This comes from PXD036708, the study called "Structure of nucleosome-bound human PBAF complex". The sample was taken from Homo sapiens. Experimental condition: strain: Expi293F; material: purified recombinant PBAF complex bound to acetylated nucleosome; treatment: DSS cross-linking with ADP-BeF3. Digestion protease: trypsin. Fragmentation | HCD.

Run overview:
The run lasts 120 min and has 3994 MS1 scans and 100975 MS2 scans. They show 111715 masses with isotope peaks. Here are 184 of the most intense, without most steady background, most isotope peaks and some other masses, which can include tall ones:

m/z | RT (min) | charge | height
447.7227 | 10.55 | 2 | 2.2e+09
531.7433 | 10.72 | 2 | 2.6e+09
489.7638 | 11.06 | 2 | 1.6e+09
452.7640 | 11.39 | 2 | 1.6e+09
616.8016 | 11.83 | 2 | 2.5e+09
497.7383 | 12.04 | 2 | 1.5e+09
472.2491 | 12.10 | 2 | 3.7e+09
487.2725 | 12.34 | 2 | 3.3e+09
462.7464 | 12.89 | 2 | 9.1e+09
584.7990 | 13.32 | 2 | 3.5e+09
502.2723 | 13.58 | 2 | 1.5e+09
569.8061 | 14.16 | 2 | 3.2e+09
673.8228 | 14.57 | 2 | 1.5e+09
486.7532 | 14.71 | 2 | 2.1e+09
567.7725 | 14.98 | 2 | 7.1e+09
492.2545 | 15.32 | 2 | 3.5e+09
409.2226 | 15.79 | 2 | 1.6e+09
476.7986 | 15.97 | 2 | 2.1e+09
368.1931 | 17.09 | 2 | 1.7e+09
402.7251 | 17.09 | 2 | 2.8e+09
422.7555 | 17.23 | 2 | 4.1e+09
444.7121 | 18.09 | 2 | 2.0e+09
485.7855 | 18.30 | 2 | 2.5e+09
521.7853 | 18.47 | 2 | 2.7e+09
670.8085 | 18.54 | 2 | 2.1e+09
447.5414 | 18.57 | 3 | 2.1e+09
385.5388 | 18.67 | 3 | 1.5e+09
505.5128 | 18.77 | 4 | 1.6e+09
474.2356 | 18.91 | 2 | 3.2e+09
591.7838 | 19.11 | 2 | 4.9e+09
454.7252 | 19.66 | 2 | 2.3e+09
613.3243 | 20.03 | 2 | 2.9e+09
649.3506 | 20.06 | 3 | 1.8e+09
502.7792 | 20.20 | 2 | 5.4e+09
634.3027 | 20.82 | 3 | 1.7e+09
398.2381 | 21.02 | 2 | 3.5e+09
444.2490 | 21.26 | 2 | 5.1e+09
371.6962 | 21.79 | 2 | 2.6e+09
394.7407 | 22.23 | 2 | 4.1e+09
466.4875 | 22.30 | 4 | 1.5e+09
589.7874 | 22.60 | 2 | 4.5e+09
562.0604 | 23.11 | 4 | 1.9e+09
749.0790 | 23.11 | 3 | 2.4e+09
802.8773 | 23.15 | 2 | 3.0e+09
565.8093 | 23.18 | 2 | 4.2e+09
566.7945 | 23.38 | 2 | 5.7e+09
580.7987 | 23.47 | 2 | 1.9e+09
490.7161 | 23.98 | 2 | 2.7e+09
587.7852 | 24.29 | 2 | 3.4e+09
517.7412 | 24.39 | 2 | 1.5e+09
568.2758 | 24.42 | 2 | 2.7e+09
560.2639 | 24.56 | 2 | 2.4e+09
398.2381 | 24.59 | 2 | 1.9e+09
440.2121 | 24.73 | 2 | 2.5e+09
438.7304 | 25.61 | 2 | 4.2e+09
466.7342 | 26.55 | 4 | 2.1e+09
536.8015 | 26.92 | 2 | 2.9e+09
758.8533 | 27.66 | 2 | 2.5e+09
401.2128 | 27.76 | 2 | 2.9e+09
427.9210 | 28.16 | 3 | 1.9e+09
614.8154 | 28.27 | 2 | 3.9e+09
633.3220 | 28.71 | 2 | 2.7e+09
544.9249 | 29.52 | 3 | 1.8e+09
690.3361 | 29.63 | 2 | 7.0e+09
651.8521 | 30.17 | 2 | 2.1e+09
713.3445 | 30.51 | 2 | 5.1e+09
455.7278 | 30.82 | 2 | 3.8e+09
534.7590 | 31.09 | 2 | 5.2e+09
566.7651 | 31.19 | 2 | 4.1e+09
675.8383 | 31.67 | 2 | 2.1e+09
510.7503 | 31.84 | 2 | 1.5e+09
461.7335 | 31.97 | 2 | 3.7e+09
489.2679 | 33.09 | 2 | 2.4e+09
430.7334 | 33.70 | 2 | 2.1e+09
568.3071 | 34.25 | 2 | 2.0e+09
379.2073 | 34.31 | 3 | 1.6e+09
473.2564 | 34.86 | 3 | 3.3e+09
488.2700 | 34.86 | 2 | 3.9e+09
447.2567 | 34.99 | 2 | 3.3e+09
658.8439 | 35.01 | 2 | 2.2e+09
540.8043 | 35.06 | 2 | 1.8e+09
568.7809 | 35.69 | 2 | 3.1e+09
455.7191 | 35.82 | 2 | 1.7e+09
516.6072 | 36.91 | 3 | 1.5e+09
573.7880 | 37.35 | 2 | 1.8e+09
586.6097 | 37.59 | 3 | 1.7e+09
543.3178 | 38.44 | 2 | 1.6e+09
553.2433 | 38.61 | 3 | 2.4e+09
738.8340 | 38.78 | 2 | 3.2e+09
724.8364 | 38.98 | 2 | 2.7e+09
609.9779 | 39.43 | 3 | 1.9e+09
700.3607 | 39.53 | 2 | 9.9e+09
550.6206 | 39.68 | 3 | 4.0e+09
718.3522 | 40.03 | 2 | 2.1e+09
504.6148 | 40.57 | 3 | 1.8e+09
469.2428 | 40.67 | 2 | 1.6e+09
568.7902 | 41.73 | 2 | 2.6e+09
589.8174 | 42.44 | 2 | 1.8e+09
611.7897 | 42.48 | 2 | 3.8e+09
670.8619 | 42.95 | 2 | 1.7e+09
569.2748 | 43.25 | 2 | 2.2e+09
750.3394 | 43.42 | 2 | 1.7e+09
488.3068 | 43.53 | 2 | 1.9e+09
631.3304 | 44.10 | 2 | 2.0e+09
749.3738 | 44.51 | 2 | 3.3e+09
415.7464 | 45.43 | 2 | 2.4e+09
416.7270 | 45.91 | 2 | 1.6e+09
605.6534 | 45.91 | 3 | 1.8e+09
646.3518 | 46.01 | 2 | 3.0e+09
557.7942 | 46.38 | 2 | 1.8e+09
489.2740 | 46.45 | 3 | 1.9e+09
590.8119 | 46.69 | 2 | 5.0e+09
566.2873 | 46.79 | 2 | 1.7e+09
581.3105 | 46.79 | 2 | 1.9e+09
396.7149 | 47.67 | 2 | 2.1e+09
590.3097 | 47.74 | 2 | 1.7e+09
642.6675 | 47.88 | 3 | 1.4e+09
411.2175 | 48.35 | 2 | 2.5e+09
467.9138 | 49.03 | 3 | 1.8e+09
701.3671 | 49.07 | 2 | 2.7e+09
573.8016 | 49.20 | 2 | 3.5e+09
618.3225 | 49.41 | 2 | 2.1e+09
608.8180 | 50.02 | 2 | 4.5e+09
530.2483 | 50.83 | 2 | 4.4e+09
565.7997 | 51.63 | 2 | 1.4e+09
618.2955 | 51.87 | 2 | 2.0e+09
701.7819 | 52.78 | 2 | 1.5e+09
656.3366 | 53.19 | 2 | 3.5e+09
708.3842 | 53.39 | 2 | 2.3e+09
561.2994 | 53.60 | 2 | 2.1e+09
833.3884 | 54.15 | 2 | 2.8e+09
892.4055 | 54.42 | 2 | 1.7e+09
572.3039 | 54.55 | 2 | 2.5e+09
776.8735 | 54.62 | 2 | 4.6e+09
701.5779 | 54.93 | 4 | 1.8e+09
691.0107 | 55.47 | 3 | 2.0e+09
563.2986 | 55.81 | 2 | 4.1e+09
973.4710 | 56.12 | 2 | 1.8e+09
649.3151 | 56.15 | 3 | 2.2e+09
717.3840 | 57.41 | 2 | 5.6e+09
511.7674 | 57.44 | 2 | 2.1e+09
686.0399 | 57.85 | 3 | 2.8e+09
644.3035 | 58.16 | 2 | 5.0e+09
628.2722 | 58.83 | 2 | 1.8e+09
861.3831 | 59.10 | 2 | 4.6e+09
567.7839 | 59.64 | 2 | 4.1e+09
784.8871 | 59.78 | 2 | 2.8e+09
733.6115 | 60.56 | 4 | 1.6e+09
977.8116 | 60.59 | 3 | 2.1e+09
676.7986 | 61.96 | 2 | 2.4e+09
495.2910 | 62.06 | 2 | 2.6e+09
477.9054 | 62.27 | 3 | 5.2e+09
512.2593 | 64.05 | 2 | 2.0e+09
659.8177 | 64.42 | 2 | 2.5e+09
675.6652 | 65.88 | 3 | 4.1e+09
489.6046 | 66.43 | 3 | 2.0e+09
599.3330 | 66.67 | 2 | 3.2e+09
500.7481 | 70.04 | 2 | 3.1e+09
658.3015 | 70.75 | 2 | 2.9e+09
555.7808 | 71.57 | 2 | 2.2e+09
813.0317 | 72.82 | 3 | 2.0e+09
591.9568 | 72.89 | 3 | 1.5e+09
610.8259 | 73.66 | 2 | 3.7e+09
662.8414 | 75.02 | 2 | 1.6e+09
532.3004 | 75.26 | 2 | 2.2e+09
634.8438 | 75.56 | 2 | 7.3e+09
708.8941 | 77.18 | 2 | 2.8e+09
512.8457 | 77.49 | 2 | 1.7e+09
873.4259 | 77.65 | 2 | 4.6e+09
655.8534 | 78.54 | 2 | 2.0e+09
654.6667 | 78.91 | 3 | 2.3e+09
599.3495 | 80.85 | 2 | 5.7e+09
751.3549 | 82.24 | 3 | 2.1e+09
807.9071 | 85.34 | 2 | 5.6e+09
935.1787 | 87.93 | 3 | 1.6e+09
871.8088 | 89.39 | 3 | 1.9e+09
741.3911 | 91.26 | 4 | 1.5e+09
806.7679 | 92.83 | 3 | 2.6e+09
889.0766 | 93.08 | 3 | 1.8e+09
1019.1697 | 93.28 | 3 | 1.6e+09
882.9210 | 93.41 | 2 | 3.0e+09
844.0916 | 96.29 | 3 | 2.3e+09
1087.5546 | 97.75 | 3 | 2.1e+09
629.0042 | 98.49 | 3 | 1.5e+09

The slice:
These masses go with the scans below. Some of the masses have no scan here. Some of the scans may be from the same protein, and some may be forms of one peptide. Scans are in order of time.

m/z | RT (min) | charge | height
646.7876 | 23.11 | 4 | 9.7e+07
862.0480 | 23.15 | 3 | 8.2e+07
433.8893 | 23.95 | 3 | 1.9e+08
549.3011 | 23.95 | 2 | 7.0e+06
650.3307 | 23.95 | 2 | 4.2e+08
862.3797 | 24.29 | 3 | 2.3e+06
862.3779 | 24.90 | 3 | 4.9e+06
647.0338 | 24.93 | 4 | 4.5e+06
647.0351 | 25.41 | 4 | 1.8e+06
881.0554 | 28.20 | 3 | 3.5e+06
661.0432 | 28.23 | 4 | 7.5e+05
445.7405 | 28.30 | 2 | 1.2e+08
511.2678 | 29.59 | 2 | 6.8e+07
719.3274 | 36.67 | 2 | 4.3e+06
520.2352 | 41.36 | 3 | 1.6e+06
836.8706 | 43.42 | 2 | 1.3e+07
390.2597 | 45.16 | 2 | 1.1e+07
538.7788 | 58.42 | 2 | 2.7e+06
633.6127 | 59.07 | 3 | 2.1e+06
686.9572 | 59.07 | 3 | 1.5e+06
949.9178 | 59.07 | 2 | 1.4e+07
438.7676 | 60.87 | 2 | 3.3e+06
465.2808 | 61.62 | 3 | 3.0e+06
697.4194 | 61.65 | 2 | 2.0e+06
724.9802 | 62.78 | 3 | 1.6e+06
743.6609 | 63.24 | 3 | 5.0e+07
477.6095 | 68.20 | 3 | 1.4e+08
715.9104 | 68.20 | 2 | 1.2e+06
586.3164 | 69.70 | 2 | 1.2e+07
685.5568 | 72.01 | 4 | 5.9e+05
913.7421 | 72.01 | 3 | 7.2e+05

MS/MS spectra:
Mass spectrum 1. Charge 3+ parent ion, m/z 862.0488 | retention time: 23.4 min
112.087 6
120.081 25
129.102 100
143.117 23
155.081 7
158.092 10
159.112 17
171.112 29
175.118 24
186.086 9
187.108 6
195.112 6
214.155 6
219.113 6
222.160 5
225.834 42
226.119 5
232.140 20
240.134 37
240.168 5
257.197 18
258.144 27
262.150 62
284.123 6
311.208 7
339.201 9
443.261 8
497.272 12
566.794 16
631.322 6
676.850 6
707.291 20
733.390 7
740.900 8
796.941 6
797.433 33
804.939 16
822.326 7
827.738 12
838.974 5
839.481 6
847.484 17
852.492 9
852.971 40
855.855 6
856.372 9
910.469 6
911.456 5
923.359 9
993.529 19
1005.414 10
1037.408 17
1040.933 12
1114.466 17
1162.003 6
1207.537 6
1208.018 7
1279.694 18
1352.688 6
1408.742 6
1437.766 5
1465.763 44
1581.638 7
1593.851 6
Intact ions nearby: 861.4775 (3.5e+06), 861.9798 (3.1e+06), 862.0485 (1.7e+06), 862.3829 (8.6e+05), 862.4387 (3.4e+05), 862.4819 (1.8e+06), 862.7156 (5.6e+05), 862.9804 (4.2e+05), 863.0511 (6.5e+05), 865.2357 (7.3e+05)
Ions assigned: 175.118 is y1, 262.150 is y2, 707.291 is y6, 822.326 is y7, 923.359 is y8, 1037.408 is y9, 1005.414 is y18^2+, 1040.933 is y19^2+, 1114.466 is y20^2+, 171.112 is b2, 258.144 is b3, 1162.003 is b22^2+, 158.092 is y1-NH3, 240.134 is b3-H2O, 339.201 is b4-H2O, 143.117 is a2, 856.372 is p-NH3^3+, 112.087 is imm. R-NH3, 120.081 is imm. F
Potential peptides:
- VASVFANADKGDDEKNTDNSEDSR: confident, 99%

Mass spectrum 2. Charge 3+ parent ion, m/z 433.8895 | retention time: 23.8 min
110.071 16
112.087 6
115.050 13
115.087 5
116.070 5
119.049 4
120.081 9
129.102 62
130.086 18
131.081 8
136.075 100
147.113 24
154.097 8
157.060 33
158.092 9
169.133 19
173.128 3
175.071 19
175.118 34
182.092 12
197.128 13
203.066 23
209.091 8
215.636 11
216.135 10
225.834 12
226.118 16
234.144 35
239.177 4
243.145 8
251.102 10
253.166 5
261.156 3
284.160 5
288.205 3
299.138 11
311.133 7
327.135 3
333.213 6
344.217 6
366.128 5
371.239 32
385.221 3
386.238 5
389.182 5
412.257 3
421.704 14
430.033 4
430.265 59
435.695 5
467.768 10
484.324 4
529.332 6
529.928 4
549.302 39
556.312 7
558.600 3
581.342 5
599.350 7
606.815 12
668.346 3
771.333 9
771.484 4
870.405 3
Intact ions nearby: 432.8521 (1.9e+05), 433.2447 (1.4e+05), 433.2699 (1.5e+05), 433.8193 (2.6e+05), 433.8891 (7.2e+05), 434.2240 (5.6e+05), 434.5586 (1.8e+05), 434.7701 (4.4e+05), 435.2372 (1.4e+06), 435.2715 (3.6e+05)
Ions assigned: 147.113 is y1, 234.144 is y2, 333.213 is y3, 430.265 is y4, 215.636 is y4^2+, 529.332 is y5, 386.238 is y7^2+, 467.768 is y8^2+, 549.302 is y9^2+, 606.815 is y10^2+, 203.066 is b2, 366.128 is b3, 771.333 is b6, 870.405 is b7, 129.102 is y1-H2O, 130.086 is y1-NH3, 216.135 is y2-H2O, 412.257 is y4-H2O, 175.071 is a2, 169.133 is internal-VP-CO, 197.128 is internal-VP, 243.145 is internal-NK, 284.160 is internal-PVS, 299.138 is internal-YY-CO, 327.135 is internal-YY, 136.075 is imm. Y
Potential peptides:
- SDYYNKVPVSK: confident, 99%

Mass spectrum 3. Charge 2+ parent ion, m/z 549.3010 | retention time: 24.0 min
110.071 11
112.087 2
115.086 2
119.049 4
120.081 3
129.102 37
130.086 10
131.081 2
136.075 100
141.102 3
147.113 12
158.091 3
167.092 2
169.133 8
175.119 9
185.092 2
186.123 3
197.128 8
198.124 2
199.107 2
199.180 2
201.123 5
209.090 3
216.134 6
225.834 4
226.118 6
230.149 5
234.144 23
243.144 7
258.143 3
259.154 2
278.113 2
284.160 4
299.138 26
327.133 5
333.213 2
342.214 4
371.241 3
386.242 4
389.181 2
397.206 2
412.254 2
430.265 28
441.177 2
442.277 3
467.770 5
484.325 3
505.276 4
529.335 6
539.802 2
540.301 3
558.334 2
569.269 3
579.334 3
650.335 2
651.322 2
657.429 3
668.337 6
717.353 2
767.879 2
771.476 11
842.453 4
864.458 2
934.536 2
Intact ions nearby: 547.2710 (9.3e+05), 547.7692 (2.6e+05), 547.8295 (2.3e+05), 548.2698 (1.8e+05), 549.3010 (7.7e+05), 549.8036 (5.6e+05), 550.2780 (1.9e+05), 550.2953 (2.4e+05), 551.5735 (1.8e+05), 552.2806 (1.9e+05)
Compared with scan 2, this peptide measures about 202.06 Da lighter. The two peak together, so the shorter may have broken off the longer in the ion source. Recurring here: that scan's y1, y2, y3, y4, y5, y7^2+ and y8^2+. Moved by the same mass: that scan's b6 to 569.269 (b4 here), b7 to 668.337 (b5 here).
Ions assigned: 147.113 is y1, 234.144 is y2, 333.213 is y3, 430.265 is y4, 529.335 is y5, 657.429 is y6, 771.476 is y7, 386.242 is y7^2+, 934.536 is y8, 467.770 is y8^2+, 327.133 is b2, 441.177 is b3, 569.269 is b4, 668.337 is b5, 864.458 is b7, 129.102 is y1-H2O, 130.086 is y1-NH3, 216.134 is y2-H2O, 412.254 is y4-H2O, 650.335 is b5-H2O, 299.138 is a2, 540.301 is p-H2O^2+, 169.133 is internal-VP-CO, 197.128 is internal-VP, 243.144 is internal-NK, 278.113 is internal-YN, 284.160 is internal-PVS, 342.214 is internal-NKV, 505.276 is internal-YNKV, 136.075 is imm. Y
Potential peptides:
- YYNKVPVSK: confident, 99%

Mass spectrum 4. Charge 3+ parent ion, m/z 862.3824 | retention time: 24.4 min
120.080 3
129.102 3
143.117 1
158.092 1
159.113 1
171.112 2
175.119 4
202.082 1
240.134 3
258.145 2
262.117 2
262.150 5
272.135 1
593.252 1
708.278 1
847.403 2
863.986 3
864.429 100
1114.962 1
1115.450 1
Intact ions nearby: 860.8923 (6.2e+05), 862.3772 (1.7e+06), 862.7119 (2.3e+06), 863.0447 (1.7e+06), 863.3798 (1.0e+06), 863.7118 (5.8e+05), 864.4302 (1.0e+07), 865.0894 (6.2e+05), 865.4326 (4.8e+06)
Against scan 1, this peptide measures about 1.00 Da heavier. The peaks in common include scan 1's b2, b3, y1 and y2. Moved by the same mass, divided by the ion's charge: scan 1's y6 to 708.278, y20^2+ to 1114.962.
Ions assigned: 175.119 is y1, 262.150 is y2, 593.252 is y5, 708.278 is y6, 1114.962 is y20^2+, 171.112 is b2, 258.145 is b3, 158.092 is y1-NH3, 240.134 is b3-H2O, 143.117 is a2, 120.080 is imm. F
Potential peptides:
- VASVFANADKGDDEKNTDN(+0.98)SEDSR: likely, 70%
- VASVFANADKGDDEKNTDNSEDSR at M+1: unlikely, 15%

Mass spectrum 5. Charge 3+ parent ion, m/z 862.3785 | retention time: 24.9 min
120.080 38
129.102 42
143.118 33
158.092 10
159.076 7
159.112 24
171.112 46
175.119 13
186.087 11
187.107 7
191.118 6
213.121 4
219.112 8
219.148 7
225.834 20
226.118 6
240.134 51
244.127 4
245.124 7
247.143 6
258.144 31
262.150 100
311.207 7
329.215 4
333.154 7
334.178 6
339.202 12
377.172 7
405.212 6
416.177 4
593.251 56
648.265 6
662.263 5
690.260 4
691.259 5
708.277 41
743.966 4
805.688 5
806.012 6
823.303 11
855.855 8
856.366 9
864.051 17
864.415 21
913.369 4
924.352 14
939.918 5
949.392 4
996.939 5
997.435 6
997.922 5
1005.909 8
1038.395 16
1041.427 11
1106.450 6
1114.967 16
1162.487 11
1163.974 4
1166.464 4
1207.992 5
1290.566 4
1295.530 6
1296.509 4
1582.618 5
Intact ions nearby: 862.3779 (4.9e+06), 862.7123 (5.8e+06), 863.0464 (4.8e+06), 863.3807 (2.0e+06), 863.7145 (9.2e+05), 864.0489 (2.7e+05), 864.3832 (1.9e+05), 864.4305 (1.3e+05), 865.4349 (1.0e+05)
Relative to scan 1, the neutral mass is about 0.99 Da heavier. The peaks in common include scan 1's b2, b3, y1 and y2. Moved by the same mass, divided by the ion's charge: scan 1's b22^2+ to 1162.487, y6 to 708.277, y7 to 823.303, y8 to 924.352, y9 to 1038.395.
Ions assigned: 175.119 is y1, 262.150 is y2, 593.251 is y5, 708.277 is y6, 823.303 is y7, 924.352 is y8, 1038.395 is y9, 1295.530 is y11, 648.265 is y11^2+, 1582.618 is y14, 855.855 is y15^2+, 913.369 is y16^2+, 1005.909 is y18^2+, 1041.427 is y19^2+, 1114.967 is y20^2+, 171.112 is b2, 258.144 is b3, 996.939 is b19^2+, 1162.487 is b22^2+, 158.092 is y1-NH3, 245.124 is y2-NH3, 690.260 is y6-H2O, 1106.450 is y20-NH3^2+, 240.134 is b3-H2O, 339.202 is b4-H2O, 143.118 is a2, 856.366 is p-H2O^3+, 159.076 is internal-AS, 159.112 is internal-SV-CO, 186.087 is internal-AN, 187.107 is internal-SV, 191.118 is internal-FA-CO, 219.112 is internal-FA, 219.148 is internal-VF-CO, 244.127 is internal-DK, 247.143 is internal-VF, 333.154 is internal-FAN, 334.178 is internal-SVF, 405.212 is internal-ASVF, 416.177 is internal-DKGD, 120.080 is imm. F, 997.435 is b19^2+ isotope
Potential peptides:
- VASVFANADKGDDEKNTDN(+0.98)SEDSR: confident, 99%

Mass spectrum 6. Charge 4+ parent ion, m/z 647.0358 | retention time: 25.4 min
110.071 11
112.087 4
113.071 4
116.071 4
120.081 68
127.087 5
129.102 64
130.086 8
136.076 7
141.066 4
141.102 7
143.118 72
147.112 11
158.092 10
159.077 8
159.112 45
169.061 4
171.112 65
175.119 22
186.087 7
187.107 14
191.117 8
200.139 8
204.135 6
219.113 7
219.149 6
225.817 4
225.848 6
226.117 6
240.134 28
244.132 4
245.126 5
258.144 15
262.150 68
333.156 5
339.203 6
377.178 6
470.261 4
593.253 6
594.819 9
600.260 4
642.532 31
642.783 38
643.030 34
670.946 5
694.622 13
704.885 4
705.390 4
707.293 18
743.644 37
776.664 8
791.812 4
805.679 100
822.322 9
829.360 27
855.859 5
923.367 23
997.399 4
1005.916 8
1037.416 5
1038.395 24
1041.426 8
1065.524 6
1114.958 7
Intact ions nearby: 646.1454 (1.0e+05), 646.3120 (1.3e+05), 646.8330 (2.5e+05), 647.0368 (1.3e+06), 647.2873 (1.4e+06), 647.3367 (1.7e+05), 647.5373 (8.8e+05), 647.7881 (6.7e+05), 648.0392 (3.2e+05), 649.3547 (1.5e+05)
Same neutral mass as scan 5, in a different charge state. A modification may sit on another residue here, which would move the fragments between the two sites. Shared peaks include scan 5's y1, y2, y5, y9, y15^2+, y18^2+, y19^2+ and y20^2+.
Ions assigned: 175.119 is y1, 262.150 is y2, 377.178 is y3, 593.253 is y5, 707.293 is y6, 822.322 is y7, 923.367 is y8, 1038.395 is y9, 791.812 is y14^2+, 855.859 is y15^2+, 1005.916 is y18^2+, 670.946 is y18^3+, 1041.426 is y19^2+, 694.622 is y19^3+, 1114.958 is y20^2+, 743.644 is y20^3+, 776.664 is y21^3+, 805.679 is y22^3+, 829.360 is y23^3+, 171.112 is b2, 258.144 is b3, 158.092 is y1-NH3, 245.126 is y2-NH3, 997.399 is y18-NH3^2+, 240.134 is b3-H2O, 339.203 is b4-H2O, 143.118 is a2, 642.532 is p-H2O^4+, 642.783 is p-NH3^4+, 141.066 is internal-AS-H2O, 159.077 is internal-AS, 159.112 is internal-SV-CO, 186.087 is internal-AN, 187.107 is internal-SV, 191.117 is internal-FA-CO, 219.113 is internal-FA, 333.156 is internal-FAN, 112.087 is imm. R-NH3, 120.081 is imm. F, 643.030 is p-NH3^4+ isotope
Potential peptides:
- VASVFANADKGDDEKN(+0.98)TDNSEDSR: probable, 95%

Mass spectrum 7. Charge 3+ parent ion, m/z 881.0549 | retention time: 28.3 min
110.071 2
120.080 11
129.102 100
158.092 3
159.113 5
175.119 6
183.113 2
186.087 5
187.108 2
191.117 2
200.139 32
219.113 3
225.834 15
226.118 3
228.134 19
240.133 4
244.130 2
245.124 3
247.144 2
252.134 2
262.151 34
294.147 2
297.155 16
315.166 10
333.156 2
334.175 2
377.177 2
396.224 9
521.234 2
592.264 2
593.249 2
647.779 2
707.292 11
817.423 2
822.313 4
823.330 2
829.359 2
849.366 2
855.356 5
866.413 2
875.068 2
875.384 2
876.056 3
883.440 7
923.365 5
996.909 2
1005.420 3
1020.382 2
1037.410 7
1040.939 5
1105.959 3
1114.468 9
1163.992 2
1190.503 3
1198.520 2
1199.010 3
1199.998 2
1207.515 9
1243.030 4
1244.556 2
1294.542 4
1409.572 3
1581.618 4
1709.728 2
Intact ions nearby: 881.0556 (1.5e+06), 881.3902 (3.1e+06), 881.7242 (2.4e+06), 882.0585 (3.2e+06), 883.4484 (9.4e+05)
Relative to scan 1, the neutral mass is about 57.02 Da heavier. Recurring here: scan 1's y2, y6, y7, y8, y9, y18^2+, y19^2+ and y20^2+. Shifted by that mass, divided by the ion's charge: that scan's b2 to 228.134, b3 to 315.166, b22^2+ to 1190.503.
Ions assigned: 175.119 is y1, 262.151 is y2, 377.177 is y3, 593.249 is y5, 707.292 is y6, 822.313 is y7, 923.365 is y8, 1037.410 is y9, 1294.542 is y11, 647.779 is y11^2+, 1409.572 is y12, 1581.618 is y14, 1709.728 is y15, 855.356 is y15^2+, 1005.420 is y18^2+, 1040.939 is y19^2+, 1114.468 is y20^2+, 1163.992 is y21^2+, 1207.515 is y22^2+, 1243.030 is y23^2+, 228.134 is b2, 315.166 is b3, 817.423 is b8, 1190.503 is b22^2+, 158.092 is y1-NH3, 245.124 is y2-NH3, 1020.382 is y9-NH3, 996.909 is y18-NH3^2+, 1105.959 is y20-NH3^2+, 1198.520 is y22-H2O^2+, 1199.010 is y22-NH3^2+, 297.155 is b3-H2O, 396.224 is b4-H2O, 129.102 is a1, 200.139 is a2, 875.068 is p-H2O^3+, 875.384 is p-NH3^3+, 159.113 is internal-SV-CO, 186.087 is internal-AN, 187.108 is internal-SV, 191.117 is internal-FA-CO, 219.113 is internal-FA, 244.130 is internal-DK, 247.144 is internal-VF, 333.156 is internal-FAN, 334.175 is internal-SVF, 120.080 is imm. F
Potential peptides:
- (+57.02)-VASVFANADKGDDEKNTDNSEDSR: probable, 85%

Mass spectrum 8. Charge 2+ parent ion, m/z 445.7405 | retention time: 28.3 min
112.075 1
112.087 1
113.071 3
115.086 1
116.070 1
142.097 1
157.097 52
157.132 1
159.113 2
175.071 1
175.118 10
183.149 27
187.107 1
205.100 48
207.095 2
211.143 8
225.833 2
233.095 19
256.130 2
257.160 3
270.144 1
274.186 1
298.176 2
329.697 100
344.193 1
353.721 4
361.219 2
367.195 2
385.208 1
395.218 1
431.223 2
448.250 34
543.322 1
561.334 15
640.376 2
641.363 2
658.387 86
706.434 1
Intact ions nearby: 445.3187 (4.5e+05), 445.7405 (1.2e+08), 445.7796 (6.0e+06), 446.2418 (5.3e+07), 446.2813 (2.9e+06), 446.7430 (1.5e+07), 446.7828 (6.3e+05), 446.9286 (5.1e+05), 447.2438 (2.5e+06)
Ions assigned: 175.118 is y1, 274.186 is y2, 361.219 is y3, 448.250 is y4, 561.334 is y5, 658.387 is y6, 329.697 is y6^2+, 395.218 is y7^2+, 233.095 is b2, 257.160 is y2-NH3, 344.193 is y3-NH3, 431.223 is y4-NH3, 543.322 is y5-H2O, 640.376 is y6-H2O, 641.363 is y6-NH3, 205.100 is a2, 159.113 is internal-SV-CO, 175.071 is internal-SS, 183.149 is internal-PI-CO, 187.107 is internal-SV, 211.143 is internal-PI, 298.176 is internal-PIS, 385.208 is internal-PISS, 112.087 is imm. R-NH3
Potential peptides:
- TMPISSVR: confident, 99%

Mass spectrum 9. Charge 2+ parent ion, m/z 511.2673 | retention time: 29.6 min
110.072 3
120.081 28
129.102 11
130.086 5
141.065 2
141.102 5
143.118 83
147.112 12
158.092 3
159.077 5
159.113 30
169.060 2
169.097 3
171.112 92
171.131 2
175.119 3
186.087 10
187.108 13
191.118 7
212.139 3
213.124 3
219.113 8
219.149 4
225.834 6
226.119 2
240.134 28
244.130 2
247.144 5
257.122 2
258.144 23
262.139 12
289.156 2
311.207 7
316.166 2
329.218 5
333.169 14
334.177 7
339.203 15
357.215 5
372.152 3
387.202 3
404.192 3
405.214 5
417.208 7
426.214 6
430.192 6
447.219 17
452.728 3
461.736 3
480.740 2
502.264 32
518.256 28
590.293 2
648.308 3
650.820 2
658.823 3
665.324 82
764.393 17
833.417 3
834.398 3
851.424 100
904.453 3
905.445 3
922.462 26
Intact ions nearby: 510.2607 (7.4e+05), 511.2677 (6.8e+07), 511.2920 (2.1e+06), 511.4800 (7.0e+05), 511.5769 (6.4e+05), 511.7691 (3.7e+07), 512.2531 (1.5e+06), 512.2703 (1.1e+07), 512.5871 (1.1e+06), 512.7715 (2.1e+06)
Against scan 1, the neutral mass is about 1562.60 Da lighter. The peaks in common include scan 1's b2 and b3. Shifted by that mass, divided by the ion's charge: scan 1's y20^2+ to 333.169 (y6^2+ here).
Ions assigned: 147.112 is y1, 262.139 is y2, 447.219 is y4, 518.256 is y5, 665.324 is y6, 333.169 is y6^2+, 764.393 is y7, 851.424 is y8, 426.214 is y8^2+, 922.462 is y9, 461.736 is y9^2+, 171.112 is b2, 258.144 is b3, 357.215 is b4, 129.102 is y1-H2O, 130.086 is y1-NH3, 244.130 is y2-H2O, 430.192 is y4-NH3, 833.417 is y8-H2O, 834.398 is y8-NH3, 417.208 is y8-H2O^2+, 904.453 is y9-H2O, 452.728 is y9-H2O^2+, 240.134 is b3-H2O, 339.203 is b4-H2O, 143.118 is a2, 329.218 is a4, 502.264 is p-H2O^2+, 141.065 is internal-AS-H2O, 158.092 is internal-AN-CO, 159.077 is internal-AS, 159.113 is internal-SV-CO, 169.097 is internal-SV-H2O, 186.087 is internal-AN, 187.108 is internal-SV, 191.118 is internal-FA-CO, 219.113 is internal-FA, 219.149 is internal-VF-CO, 247.144 is internal-VF, 257.122 is internal-ANA, 316.166 is internal-SVF-H2O, 334.177 is internal-SVF, 372.152 is internal-ANAD, 404.192 is internal-FANA, 405.214 is internal-ASVF, 120.081 is imm. F
Potential peptides:
- VASVFANADK: confident, 99%

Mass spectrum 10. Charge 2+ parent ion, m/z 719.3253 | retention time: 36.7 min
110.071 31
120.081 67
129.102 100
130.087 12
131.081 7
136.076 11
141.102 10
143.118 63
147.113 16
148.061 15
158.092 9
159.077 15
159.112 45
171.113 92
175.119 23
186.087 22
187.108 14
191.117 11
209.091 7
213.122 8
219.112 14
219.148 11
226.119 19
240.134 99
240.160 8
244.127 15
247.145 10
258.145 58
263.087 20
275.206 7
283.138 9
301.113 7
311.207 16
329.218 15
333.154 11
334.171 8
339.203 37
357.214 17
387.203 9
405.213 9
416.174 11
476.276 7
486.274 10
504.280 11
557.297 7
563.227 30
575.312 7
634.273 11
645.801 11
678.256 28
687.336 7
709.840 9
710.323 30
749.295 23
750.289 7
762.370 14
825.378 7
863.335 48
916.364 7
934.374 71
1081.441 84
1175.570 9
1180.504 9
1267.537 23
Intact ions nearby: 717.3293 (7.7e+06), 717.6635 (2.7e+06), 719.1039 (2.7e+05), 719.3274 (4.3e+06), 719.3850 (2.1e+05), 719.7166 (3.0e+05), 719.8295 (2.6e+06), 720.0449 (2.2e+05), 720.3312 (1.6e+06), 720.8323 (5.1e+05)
Against scan 9, the neutral mass is about 416.12 Da heavier. Shared peaks include scan 9's b2, b3 and b4. Shifted by that mass: scan 9's y1 to 563.227 (y5 here), y2 to 678.256 (y6 here), y4 to 863.335 (y8 here), y5 to 934.374 (y9 here), y6 to 1081.441 (y10 here).
Ions assigned: 148.061 is y1, 263.087 is y2, 563.227 is y5, 678.256 is y6, 749.295 is y7, 863.335 is y8, 934.374 is y9, 1081.441 is y10, 1180.504 is y11, 1267.537 is y12, 634.273 is y12^2+, 171.113 is b2, 258.145 is b3, 357.214 is b4, 504.280 is b5, 575.312 is b6, 1175.570 is b12, 645.801 is b13^2+, 916.364 is y9-H2O, 240.134 is b3-H2O, 339.203 is b4-H2O, 486.274 is b5-H2O, 143.118 is a2, 329.218 is a4, 710.323 is p-H2O^2+, 131.081 is internal-AS-CO, 158.092 is internal-AN-CO, 159.077 is internal-AS, 159.112 is internal-SV-CO, 186.087 is internal-AN, 187.108 is internal-SV, 191.117 is internal-FA-CO, 219.112 is internal-FA, 219.148 is internal-VF-CO, 244.127 is internal-DK, 247.145 is internal-VF, 301.113 is internal-NAD, 333.154 is internal-FAN, 405.213 is internal-ASVF, 416.174 is internal-DKGD, 120.081 is imm. F
Potential peptides:
- VASVFANADKGDDE: confident, 99%

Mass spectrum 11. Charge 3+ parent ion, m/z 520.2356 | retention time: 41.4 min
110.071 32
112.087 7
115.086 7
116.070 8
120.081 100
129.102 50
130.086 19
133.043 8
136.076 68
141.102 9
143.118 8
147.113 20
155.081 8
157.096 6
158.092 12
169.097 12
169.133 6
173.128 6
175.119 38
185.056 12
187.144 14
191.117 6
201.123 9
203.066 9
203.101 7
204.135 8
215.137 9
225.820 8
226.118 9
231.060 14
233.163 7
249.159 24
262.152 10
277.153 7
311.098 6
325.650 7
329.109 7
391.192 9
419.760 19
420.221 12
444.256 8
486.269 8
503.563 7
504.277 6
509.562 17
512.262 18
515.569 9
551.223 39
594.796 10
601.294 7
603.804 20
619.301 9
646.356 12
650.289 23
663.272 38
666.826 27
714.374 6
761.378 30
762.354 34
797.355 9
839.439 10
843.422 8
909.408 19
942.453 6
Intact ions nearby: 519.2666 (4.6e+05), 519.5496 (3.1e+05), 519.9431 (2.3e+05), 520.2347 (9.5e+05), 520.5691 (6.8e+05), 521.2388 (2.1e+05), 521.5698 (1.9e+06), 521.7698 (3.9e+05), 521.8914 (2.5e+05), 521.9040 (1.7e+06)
Ions assigned: 175.119 is y1, 262.152 is y2, 391.192 is y3, 551.223 is y4, 650.289 is y5, 325.650 is y5^2+, 797.355 is y6, 663.272 is b5, 909.408 is b7, 158.092 is y1-NH3, 112.087 is imm. R-NH3, 120.081 is imm. F, 133.043 is imm. C(cam)
Potential peptides:
- FRDEDVFVC(+57.02)ESR: confident, 99%

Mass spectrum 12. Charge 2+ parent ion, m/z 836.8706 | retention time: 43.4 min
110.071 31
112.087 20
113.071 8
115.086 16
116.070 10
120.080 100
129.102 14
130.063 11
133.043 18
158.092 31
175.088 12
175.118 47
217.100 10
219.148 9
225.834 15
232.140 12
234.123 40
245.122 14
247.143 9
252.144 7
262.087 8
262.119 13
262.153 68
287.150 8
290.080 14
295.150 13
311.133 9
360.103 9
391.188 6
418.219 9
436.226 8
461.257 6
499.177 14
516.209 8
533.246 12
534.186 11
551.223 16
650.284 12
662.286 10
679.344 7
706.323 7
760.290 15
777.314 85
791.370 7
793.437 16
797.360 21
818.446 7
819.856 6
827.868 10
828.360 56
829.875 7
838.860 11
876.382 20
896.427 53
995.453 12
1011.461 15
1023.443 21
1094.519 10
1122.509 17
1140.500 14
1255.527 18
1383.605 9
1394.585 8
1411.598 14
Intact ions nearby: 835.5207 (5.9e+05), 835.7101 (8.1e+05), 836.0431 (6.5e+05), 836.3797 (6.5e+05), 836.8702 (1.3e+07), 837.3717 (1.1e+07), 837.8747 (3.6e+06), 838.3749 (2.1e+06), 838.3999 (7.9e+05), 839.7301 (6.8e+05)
Compared with scan 11, the neutral mass is about 114.04 Da heavier. The peaks in common include scan 11's y1, y2, y3, y4, y5 and y6. Moved by the same mass: scan 11's b5 to 777.314 (b6 here), b7 to 1023.443 (b8 here).
Ions assigned: 175.118 is y1, 262.153 is y2, 391.188 is y3, 551.223 is y4, 650.284 is y5, 797.360 is y6, 896.427 is y7, 1011.461 is y8, 1140.500 is y9, 1255.527 is y10, 706.323 is y11^2+, 262.119 is b2, 418.219 is b3, 533.246 is b4, 662.286 is b5, 777.314 is b6, 876.382 is b7, 1023.443 is b8, 1122.509 is b9, 1411.598 is b11, 158.092 is y1-NH3, 245.122 is y2-NH3, 760.290 is b6-NH3, 1394.585 is b11-NH3, 234.123 is a2, 995.453 is a8, 1094.519 is a9, 1383.605 is a11, 827.868 is p-H2O^2+, 828.360 is p-NH3^2+, 219.148 is internal-VF-CO, 247.143 is internal-VF, 262.087 is internal-C(+57.02)E-CO, 290.080 is internal-C(+57.02)E, 360.103 is internal-DED, 112.087 is imm. R-NH3, 120.080 is imm. F, 133.043 is imm. C(cam)
Potential peptides:
- NFRDEDVFVC(+57.02)ESR: confident, 99%

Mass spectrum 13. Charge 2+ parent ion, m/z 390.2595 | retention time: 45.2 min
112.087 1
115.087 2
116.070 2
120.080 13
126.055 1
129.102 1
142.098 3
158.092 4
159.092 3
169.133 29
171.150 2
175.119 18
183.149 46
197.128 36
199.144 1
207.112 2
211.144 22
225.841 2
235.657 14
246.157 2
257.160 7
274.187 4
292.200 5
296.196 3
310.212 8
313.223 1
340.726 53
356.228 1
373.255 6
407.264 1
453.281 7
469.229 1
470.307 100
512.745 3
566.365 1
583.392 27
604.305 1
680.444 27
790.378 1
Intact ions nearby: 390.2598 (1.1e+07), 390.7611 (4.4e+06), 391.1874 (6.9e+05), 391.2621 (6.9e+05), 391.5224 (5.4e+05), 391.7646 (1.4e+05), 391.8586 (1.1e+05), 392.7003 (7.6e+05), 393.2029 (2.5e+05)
Ions assigned: 175.119 is y1, 274.187 is y2, 373.255 is y3, 470.307 is y4, 235.657 is y4^2+, 583.392 is y5, 292.200 is y5^2+, 680.444 is y6, 340.726 is y6^2+, 197.128 is b2, 310.212 is b3, 407.264 is b4, 158.092 is y1-NH3, 257.160 is y2-NH3, 356.228 is y3-NH3, 453.281 is y4-NH3, 566.365 is y5-NH3, 169.133 is a2, 171.150 is internal-VV-CO, 183.149 is internal-PL-CO, 199.144 is internal-VV, 211.144 is internal-PL, 296.196 is internal-PVV, 112.087 is imm. R-NH3
Potential peptides:
- VPLPVVR: confident, 99%

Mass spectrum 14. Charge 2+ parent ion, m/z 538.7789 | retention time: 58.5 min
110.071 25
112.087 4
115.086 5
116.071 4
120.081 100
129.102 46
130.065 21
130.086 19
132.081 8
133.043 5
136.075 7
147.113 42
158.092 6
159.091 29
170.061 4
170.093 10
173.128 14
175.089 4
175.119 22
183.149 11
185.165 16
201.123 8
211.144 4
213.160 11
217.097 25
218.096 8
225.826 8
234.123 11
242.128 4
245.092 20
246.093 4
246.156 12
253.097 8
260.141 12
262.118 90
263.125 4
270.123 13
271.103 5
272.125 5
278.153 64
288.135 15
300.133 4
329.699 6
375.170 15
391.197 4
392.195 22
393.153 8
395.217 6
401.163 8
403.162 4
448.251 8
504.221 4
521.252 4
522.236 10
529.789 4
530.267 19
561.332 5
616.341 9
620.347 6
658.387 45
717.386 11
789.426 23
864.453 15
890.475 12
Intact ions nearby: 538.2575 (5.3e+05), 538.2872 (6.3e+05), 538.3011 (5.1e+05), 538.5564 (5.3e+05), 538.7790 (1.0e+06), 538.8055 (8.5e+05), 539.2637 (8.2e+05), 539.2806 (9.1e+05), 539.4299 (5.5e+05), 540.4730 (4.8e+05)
Against scan 8, this peptide measures about 186.08 Da heavier. Shared peaks include scan 8's y1, y4, y5, y6, y6^2+ and y7^2+.
Ions assigned: 175.119 is y1, 448.251 is y4, 561.332 is y5, 658.387 is y6, 329.699 is y6^2+, 789.426 is y7, 395.217 is y7^2+, 890.475 is y8, 288.135 is b2, 158.092 is y1-NH3, 270.123 is b2-H2O, 401.163 is b3-H2O, 260.141 is a2, 530.267 is p-NH3^2+, 112.087 is imm. R-NH3, 159.091 is imm. W
Potential peptides:
- WTMPISSVR: confident, 99%

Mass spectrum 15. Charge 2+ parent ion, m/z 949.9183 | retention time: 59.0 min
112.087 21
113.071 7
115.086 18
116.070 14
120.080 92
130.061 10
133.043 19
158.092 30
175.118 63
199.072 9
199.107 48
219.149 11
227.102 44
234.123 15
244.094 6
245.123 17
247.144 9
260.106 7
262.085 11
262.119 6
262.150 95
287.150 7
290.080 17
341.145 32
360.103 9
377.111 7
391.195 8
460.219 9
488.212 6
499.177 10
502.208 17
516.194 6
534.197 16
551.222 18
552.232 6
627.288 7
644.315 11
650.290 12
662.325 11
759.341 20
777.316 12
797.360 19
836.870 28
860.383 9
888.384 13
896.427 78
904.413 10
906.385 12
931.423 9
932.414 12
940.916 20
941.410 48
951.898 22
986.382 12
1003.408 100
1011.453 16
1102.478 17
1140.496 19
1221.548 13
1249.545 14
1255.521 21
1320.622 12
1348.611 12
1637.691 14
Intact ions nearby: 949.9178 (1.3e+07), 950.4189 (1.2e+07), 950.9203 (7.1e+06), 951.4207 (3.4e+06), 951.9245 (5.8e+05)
Against scan 12, this peptide measures about 226.10 Da heavier. Recurring here: scan 12's y3, y4, y5, y6, y7, y8, y9 and y10. Moved by the same mass: scan 12's b2 to 488.212 (b4 here), b3 to 644.315 (b5 here), b4 to 759.341 (b6 here), b5 to 888.384 (b7 here), b6 to 1003.408 (b8 here).
Ions assigned: 175.118 is y1, 262.150 is y2, 391.195 is y3, 551.222 is y4, 650.290 is y5, 797.360 is y6, 896.427 is y7, 1011.453 is y8, 1140.496 is y9, 1255.521 is y10, 836.870 is y13^2+, 227.102 is b2, 341.145 is b3, 488.212 is b4, 644.315 is b5, 759.341 is b6, 888.384 is b7, 1003.408 is b8, 502.208 is b8^2+, 1102.478 is b9, 1249.545 is b10, 1348.611 is b11, 1637.691 is b13, 158.092 is y1-NH3, 245.123 is y2-NH3, 534.197 is y4-NH3, 627.288 is b5-NH3, 986.382 is b8-NH3, 199.107 is a2, 460.219 is a4, 860.383 is a7, 1221.548 is a10, 1320.622 is a11, 940.916 is p-H2O^2+, 941.410 is p-NH3^2+, 219.149 is internal-VF-CO, 234.123 is internal-NF-CO, 244.094 is internal-EN, 247.144 is internal-VF, 260.106 is internal-VC(+57.02), 262.085 is internal-C(+57.02)E-CO, 262.119 is internal-NF, 290.080 is internal-C(+57.02)E, 360.103 is internal-DED, 377.111 is internal-C(+57.02)ES, 112.087 is imm. R-NH3, 120.080 is imm. F, 133.043 is imm. C(cam)
Potential peptides:
- PENFRDEDVFVC(+57.02)ESR: confident, 99%

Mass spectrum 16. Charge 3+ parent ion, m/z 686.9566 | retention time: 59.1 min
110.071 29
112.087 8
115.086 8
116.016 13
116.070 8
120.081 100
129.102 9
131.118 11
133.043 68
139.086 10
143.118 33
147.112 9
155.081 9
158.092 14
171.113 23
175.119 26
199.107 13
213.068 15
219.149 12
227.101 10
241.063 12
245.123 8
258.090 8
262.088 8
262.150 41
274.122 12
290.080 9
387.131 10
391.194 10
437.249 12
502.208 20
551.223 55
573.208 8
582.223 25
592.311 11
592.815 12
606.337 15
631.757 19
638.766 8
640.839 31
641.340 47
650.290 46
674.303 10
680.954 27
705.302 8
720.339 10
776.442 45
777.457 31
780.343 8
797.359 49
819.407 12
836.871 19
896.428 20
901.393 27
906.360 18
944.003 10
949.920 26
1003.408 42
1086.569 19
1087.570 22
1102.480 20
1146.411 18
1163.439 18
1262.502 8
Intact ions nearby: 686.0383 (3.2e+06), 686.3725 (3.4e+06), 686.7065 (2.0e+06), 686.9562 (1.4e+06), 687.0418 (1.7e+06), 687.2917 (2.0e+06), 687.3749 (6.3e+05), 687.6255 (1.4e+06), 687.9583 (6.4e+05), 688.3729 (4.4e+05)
Against scan 15, the neutral mass is about 160.03 Da heavier. The two peak together, so the shorter may have broken off the longer in the ion source. Shared peaks include that scan's y1, y2, y3, y4, y5, y6, y7 and y13^2+. Shifted by that mass, divided by the ion's charge: scan 15's b2 to 387.131 (b3 here), b8 to 1163.439 (b9 here), b8^2+ to 582.223 (b9^2+ here), b9 to 1262.502 (b10 here).
Ions assigned: 175.119 is y1, 262.150 is y2, 391.194 is y3, 551.223 is y4, 650.290 is y5, 797.359 is y6, 896.428 is y7, 836.871 is y13^2+, 901.393 is y14^2+, 949.920 is y15^2+, 258.090 is b2, 387.131 is b3, 1163.439 is b9, 582.223 is b9^2+, 1262.502 is b10, 631.757 is b10^2+, 158.092 is y1-NH3, 245.123 is y2-NH3, 1146.411 is b9-NH3, 133.043 is a1, 680.954 is p-H2O^3+, 199.107 is internal-PE-CO, 227.101 is internal-PE, 290.080 is internal-C(+57.02)E, 112.087 is imm. R-NH3, 120.081 is imm. F
Potential peptides:
- C(+57.02)PENFRDEDVFVC(+57.02)ESR: confident, 99%

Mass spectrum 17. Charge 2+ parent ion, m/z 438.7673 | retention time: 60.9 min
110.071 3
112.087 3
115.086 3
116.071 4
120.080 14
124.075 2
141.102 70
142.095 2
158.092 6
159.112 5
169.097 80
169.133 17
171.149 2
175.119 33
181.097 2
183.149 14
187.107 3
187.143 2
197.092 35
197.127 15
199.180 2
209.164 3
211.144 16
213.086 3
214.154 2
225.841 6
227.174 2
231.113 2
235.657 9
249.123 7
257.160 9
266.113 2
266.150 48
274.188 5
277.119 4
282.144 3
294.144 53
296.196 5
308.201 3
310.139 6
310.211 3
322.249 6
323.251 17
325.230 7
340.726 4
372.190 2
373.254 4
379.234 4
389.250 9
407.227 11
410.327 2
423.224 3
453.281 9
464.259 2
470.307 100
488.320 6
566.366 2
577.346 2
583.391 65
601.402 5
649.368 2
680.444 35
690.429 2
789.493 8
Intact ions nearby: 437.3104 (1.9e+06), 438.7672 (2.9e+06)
Against scan 13, the neutral mass is about 97.02 Da heavier. Recurring here: scan 13's y1, y2, y3, y4, y4^2+, y5, y6 and y6^2+. Shifted by that mass: scan 13's b2 to 294.144 (b3 here), b3 to 407.227 (b4 here).
Ions assigned: 175.119 is y1, 274.188 is y2, 373.254 is y3, 470.307 is y4, 235.657 is y4^2+, 583.391 is y5, 680.444 is y6, 340.726 is y6^2+, 197.092 is b2, 294.144 is b3, 407.227 is b4, 158.092 is y1-NH3, 257.160 is y2-NH3, 453.281 is y4-NH3, 566.366 is y5-NH3, 169.097 is a2, 266.150 is a3, 379.234 is a4, 169.133 is internal-VP-CO, 183.149 is internal-PL-CO, 197.127 is internal-VP, 211.144 is internal-PL, 296.196 is internal-PVV, 310.211 is internal-VPL, 112.087 is imm. R-NH3
Potential peptides:
- D(-18.01)VPLPVVR: probable, 90%

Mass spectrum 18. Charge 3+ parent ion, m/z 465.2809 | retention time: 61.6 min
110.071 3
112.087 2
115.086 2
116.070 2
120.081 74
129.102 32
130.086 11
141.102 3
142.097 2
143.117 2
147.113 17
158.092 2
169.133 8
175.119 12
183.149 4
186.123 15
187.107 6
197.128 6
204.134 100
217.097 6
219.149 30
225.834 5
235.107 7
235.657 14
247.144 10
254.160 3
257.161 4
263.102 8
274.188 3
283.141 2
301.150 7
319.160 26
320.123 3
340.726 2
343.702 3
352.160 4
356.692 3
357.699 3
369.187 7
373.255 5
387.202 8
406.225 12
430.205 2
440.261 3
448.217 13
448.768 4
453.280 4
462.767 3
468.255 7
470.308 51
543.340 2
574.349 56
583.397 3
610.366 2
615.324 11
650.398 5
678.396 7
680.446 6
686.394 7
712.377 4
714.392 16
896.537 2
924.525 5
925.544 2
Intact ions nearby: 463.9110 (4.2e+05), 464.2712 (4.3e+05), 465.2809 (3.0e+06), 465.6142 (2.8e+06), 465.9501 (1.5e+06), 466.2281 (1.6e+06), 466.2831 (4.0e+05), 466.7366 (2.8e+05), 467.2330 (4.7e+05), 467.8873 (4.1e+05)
Against scan 13, this peptide measures about 614.32 Da heavier. The peaks in common include scan 13's y1, y2, y3, y4, y4^2+, y5, y6 and y6^2+. Shifted by that mass: scan 13's b3 to 924.525 (b8 here).
Ions assigned: 175.119 is y1, 274.188 is y2, 373.255 is y3, 470.308 is y4, 235.657 is y4^2+, 583.397 is y5, 680.446 is y6, 340.726 is y6^2+, 574.349 is y10^2+, 247.144 is b2, 615.324 is b5, 714.392 is b6, 357.699 is b6^2+, 406.225 is b7^2+, 924.525 is b8, 462.767 is b8^2+, 610.366 is b11^2+, 158.092 is y1-NH3, 257.161 is y2-NH3, 453.280 is y4-NH3, 219.149 is a2, 686.394 is a6, 896.537 is a8, 169.133 is internal-VP-CO, 197.128 is internal-VP, 254.160 is internal-PR, 369.187 is internal-PRD, 468.255 is internal-VPRD, 678.396 is internal-PRDVPL, 112.087 is imm. R-NH3, 120.081 is imm. F
Potential peptides:
- FVPRDVPLPVVR: confident, 99%

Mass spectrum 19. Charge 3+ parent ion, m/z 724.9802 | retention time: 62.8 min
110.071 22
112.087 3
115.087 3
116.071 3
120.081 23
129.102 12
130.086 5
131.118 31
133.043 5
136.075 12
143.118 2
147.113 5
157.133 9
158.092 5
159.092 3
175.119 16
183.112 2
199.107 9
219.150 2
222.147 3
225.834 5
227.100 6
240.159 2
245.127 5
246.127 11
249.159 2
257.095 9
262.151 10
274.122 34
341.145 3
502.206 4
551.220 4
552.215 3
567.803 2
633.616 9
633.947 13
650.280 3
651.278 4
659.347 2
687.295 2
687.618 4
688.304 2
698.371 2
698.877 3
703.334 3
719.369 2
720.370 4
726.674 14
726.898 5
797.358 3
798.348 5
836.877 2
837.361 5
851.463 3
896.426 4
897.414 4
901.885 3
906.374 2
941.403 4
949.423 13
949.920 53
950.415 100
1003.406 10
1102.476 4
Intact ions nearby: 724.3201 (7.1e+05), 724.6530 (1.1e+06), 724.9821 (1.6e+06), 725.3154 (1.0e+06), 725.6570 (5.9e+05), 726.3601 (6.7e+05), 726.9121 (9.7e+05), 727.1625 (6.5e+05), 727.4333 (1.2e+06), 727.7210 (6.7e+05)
Ions assigned: 175.119 is y1, 262.151 is y2, 551.220 is y4, 797.358 is y6, 896.426 is y7, 837.361 is y13^2+, 901.885 is y14^2+, 950.415 is y15^2+, 274.122 is b2, 158.092 is y1-NH3, 245.127 is y2-NH3, 941.403 is y15-H2O^2+, 246.127 is a2, 199.107 is internal-PE-CO, 227.100 is internal-PE, 112.087 is imm. R-NH3, 120.081 is imm. F, 133.043 is imm. C(cam)
Potential peptides:
- LC(+57.02)PEN(+0.98)FRDEDVFVC(+57.02)ESR: unlikely, 35%

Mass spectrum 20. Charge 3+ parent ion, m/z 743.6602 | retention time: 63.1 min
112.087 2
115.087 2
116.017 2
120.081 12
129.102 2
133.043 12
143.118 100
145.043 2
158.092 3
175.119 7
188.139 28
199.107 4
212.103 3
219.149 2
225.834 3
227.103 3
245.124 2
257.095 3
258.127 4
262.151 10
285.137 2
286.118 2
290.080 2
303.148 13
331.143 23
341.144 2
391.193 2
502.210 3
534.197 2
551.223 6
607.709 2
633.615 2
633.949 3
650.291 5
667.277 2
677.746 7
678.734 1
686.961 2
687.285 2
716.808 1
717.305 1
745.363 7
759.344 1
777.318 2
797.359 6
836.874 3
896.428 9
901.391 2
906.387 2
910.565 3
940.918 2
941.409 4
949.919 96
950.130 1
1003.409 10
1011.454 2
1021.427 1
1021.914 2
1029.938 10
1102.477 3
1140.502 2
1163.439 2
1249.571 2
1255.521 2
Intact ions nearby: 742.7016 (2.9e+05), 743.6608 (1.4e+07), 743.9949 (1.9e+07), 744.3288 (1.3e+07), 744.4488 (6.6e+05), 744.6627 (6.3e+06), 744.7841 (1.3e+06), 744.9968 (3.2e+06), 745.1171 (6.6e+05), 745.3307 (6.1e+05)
Against scan 16, this peptide measures about 170.11 Da heavier. The peaks in common include scan 16's y3, y4, y5, y6, y7, y13^2+, y14^2+ and y15^2+. Moved by the same mass, divided by the ion's charge: that scan's b9^2+ to 667.277 (b10^2+ here), b10^2+ to 716.808 (b11^2+ here).
Ions assigned: 175.119 is y1, 262.151 is y2, 391.193 is y3, 551.223 is y4, 650.291 is y5, 797.359 is y6, 896.428 is y7, 1011.454 is y8, 1140.502 is y9, 1255.521 is y10, 836.874 is y13^2+, 901.391 is y14^2+, 949.919 is y15^2+, 633.615 is y15^3+, 1029.938 is y16^2+, 686.961 is y16^3+, 331.143 is b2, 667.277 is b10^2+, 716.808 is b11^2+, 158.092 is y1-NH3, 245.124 is y2-NH3, 534.197 is y4-NH3, 940.918 is y15-H2O^2+, 941.409 is y15-NH3^2+, 1021.427 is y16-NH3^2+, 143.118 is a1, 303.148 is a2, 199.107 is internal-PE-CO, 227.103 is internal-PE, 290.080 is internal-C(+57.02)E, 341.144 is internal-PEN, 759.344 is internal-PENFRD, 112.087 is imm. R-NH3, 120.081 is imm. F, 133.043 is imm. C(cam), 633.949 is y15^3+ isotope, 717.305 is b11^2+ isotope
Potential peptides:
- (+57.02)-LC(+57.02)PENFRDEDVFVC(+57.02)ESR: probable, 90%

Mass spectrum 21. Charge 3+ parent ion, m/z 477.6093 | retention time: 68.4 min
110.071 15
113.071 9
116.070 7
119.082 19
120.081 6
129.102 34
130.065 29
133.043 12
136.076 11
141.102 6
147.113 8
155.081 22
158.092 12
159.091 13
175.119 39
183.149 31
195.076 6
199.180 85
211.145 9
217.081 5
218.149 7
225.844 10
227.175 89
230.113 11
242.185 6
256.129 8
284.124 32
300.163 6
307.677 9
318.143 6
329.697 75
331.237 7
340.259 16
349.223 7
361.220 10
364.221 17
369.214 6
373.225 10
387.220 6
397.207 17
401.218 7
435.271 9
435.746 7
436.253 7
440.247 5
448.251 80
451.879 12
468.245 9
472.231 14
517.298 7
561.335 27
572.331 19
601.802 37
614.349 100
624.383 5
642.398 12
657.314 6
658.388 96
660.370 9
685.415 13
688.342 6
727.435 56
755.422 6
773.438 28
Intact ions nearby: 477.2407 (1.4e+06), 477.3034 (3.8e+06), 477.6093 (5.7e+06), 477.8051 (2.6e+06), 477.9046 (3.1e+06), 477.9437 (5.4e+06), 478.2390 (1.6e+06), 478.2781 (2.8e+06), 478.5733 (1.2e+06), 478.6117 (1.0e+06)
Against scan 14, this peptide measures about 354.26 Da heavier. Recurring here: scan 14's y1, y4, y5, y6 and y6^2+. Shifted by that mass: scan 14's b2 to 642.398 (b5 here).
Ions assigned: 175.119 is y1, 361.220 is y3, 448.251 is y4, 561.335 is y5, 658.388 is y6, 329.697 is y6^2+, 242.185 is b2, 642.398 is b5, 773.438 is b6, 387.220 is b6^2+, 435.746 is b7^2+, 158.092 is y1-NH3, 624.383 is b5-H2O, 755.422 is b6-H2O, 401.218 is internal-LWT, 159.091 is imm. W
Potential peptides:
- IKLWTMPISSVR: confident, 99%

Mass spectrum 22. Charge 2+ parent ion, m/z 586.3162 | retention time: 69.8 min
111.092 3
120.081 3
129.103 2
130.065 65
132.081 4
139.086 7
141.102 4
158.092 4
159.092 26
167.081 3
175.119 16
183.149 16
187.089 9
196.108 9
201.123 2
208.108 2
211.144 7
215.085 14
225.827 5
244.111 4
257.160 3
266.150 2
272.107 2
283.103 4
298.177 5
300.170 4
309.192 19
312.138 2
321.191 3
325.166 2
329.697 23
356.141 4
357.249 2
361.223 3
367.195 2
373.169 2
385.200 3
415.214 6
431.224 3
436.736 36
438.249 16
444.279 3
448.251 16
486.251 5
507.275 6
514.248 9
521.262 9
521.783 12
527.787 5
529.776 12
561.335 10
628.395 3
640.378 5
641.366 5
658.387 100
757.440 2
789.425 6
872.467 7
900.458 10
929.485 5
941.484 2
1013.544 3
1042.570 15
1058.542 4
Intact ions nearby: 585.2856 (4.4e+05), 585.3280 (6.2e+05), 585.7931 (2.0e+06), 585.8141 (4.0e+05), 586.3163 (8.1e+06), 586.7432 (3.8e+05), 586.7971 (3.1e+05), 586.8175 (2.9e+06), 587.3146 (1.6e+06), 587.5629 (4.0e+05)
Relative to scan 14, the neutral mass is about 95.07 Da heavier. Recurring here: that scan's y1, y4, y5, y6, y6^2+ and y7.
Ions assigned: 175.119 is y1, 361.223 is y3, 448.251 is y4, 561.335 is y5, 658.387 is y6, 329.697 is y6^2+, 789.425 is y7, 872.467 is y8, 436.736 is y8^2+, 1058.542 is y9, 529.776 is y9^2+, 300.170 is b2, 514.248 is b4, 158.092 is y1-NH3, 257.160 is y2-NH3, 431.224 is y4-NH3, 640.378 is y6-H2O, 641.366 is y6-NH3, 521.262 is y9-NH3^2+, 486.251 is a4, 183.149 is internal-PI-CO, 187.089 is internal-T(-18.01)M-CO, 201.123 is internal-IS, 211.144 is internal-PI, 215.085 is internal-T(-18.01)M, 298.177 is internal-PIS, 312.138 is internal-T(-18.01)MP, 159.092 is imm. W
Potential peptides:
- LWT(-18.01)MPISSVR: probable, 90%

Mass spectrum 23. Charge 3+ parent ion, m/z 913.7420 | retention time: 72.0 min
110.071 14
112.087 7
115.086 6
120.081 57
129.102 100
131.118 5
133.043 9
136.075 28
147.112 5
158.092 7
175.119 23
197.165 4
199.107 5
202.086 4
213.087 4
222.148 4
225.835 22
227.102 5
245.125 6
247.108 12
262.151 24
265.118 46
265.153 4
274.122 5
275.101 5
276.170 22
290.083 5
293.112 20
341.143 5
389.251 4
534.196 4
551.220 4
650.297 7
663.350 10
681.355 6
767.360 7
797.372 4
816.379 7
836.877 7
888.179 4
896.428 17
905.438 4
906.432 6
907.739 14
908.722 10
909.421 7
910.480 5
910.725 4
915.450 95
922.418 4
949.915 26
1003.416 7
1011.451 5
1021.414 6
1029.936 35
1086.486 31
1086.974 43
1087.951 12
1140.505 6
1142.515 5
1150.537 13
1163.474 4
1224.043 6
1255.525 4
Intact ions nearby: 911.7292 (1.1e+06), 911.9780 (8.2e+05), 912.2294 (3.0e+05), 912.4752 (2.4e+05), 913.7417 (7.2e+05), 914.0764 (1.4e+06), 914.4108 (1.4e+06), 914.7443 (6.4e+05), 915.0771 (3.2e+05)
Against scan 20, this peptide measures about 510.25 Da heavier. Shared peaks include that scan's y6, y7, y8, y9, y10, y13^2+, y15^2+ and y16^2+. Moved by the same mass, divided by the ion's charge: that scan's b10^2+ to 922.418 (b14^2+ here).
Ions assigned: 175.119 is y1, 262.151 is y2, 551.220 is y4, 650.297 is y5, 797.372 is y6, 896.428 is y7, 1011.451 is y8, 1140.505 is y9, 1255.525 is y10, 836.877 is y13^2+, 949.915 is y15^2+, 1029.936 is y16^2+, 1086.486 is y17^2+, 1150.537 is y18^2+, 1224.043 is y19^2+, 816.379 is y19^3+, 293.112 is b2, 681.355 is b5, 922.418 is b14^2+, 158.092 is y1-NH3, 245.125 is y2-NH3, 534.196 is y4-NH3, 1021.414 is y16-NH3^2+, 275.101 is b2-H2O, 663.350 is b5-H2O, 265.118 is a2, 907.739 is p-H2O^3+, 199.107 is internal-PE-CO, 227.102 is internal-PE, 274.122 is internal-LC(+57.02), 276.170 is internal-FK, 290.083 is internal-C(+57.02)E, 341.143 is internal-PEN, 112.087 is imm. R-NH3, 120.081 is imm. F, 133.043 is imm. C(cam), 136.075 is imm. Y
Potential peptides:
- EYFKLC(+57.02)PENFRDEDVFVC(+57.02)ESR: confident, 99%

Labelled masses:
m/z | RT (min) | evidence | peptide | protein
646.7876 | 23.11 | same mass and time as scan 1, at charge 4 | VASVFANADKGDDEKNTDNSEDSR | PBRM1
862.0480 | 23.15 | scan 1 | VASVFANADKGDDEKNTDNSEDSR | PBRM1
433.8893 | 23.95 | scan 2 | SDYYNKVPVSK | PBRM1
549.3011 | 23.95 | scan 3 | YYNKVPVSK | PBRM1
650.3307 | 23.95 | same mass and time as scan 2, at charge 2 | SDYYNKVPVSK | PBRM1
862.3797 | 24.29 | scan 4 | VASVFANADKGDDEKNTDN(+0.98)SEDSR (uncertain) | PBRM1
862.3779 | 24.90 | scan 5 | VASVFANADKGDDEKNTDN(+0.98)SEDSR | PBRM1
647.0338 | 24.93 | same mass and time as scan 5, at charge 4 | VASVFANADKGDDEKNTDN(+0.98)SEDSR | PBRM1
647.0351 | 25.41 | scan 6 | VASVFANADKGDDEKN(+0.98)TDNSEDSR | PBRM1
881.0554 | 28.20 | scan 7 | (+57.02)-VASVFANADKGDDEKNTDNSEDSR | PBRM1
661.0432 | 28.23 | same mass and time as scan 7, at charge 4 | (+57.02)-VASVFANADKGDDEKNTDNSEDSR | PBRM1
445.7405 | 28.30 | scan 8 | TMPISSVR | PBRM1
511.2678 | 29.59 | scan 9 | VASVFANADK | PBRM1
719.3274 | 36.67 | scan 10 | VASVFANADKGDDE | PBRM1
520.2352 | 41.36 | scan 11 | FRDEDVFVC(+57.02)ESR | PBRM1
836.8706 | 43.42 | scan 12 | NFRDEDVFVC(+57.02)ESR | PBRM1
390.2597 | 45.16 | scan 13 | VPLPVVR | PBRM1
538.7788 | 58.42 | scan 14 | WTMPISSVR | PBRM1
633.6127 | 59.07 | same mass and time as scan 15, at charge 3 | PENFRDEDVFVC(+57.02)ESR | PBRM1
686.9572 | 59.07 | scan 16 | C(+57.02)PENFRDEDVFVC(+57.02)ESR | PBRM1
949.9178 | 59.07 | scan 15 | PENFRDEDVFVC(+57.02)ESR | PBRM1
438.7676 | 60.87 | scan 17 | D(-18.01)VPLPVVR | PBRM1
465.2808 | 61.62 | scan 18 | FVPRDVPLPVVR | PBRM1
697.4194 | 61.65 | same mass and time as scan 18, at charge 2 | FVPRDVPLPVVR | PBRM1
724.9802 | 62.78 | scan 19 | LC(+57.02)PEN(+0.98)FRDEDVFVC(+57.02)ESR (only a guess) | PBRM1, if the peptide is right
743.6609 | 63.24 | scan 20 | (+57.02)-LC(+57.02)PENFRDEDVFVC(+57.02)ESR | PBRM1
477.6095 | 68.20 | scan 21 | IKLWTMPISSVR | PBRM1
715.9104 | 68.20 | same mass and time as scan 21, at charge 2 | IKLWTMPISSVR | PBRM1
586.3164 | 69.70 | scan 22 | LWT(-18.01)MPISSVR | PBRM1
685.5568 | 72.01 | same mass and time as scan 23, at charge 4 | EYFKLC(+57.02)PENFRDEDVFVC(+57.02)ESR | PBRM1
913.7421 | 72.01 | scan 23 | EYFKLC(+57.02)PENFRDEDVFVC(+57.02)ESR | PBRM1

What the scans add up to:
- Scans 1, 2, 3, 4, 5, 6, 7, 8, 9, 10, 11, 12, 13, 14, 15, 16, 17, 18, 20, 21, 22 and 23: 18 peptides of Protein polybromo-1 (PBRM1, Q86U86). These scans cover residues 1020-1030, 1042-1062 and 1073-1120 of its 1689 residues. Scan 19 may belong here too.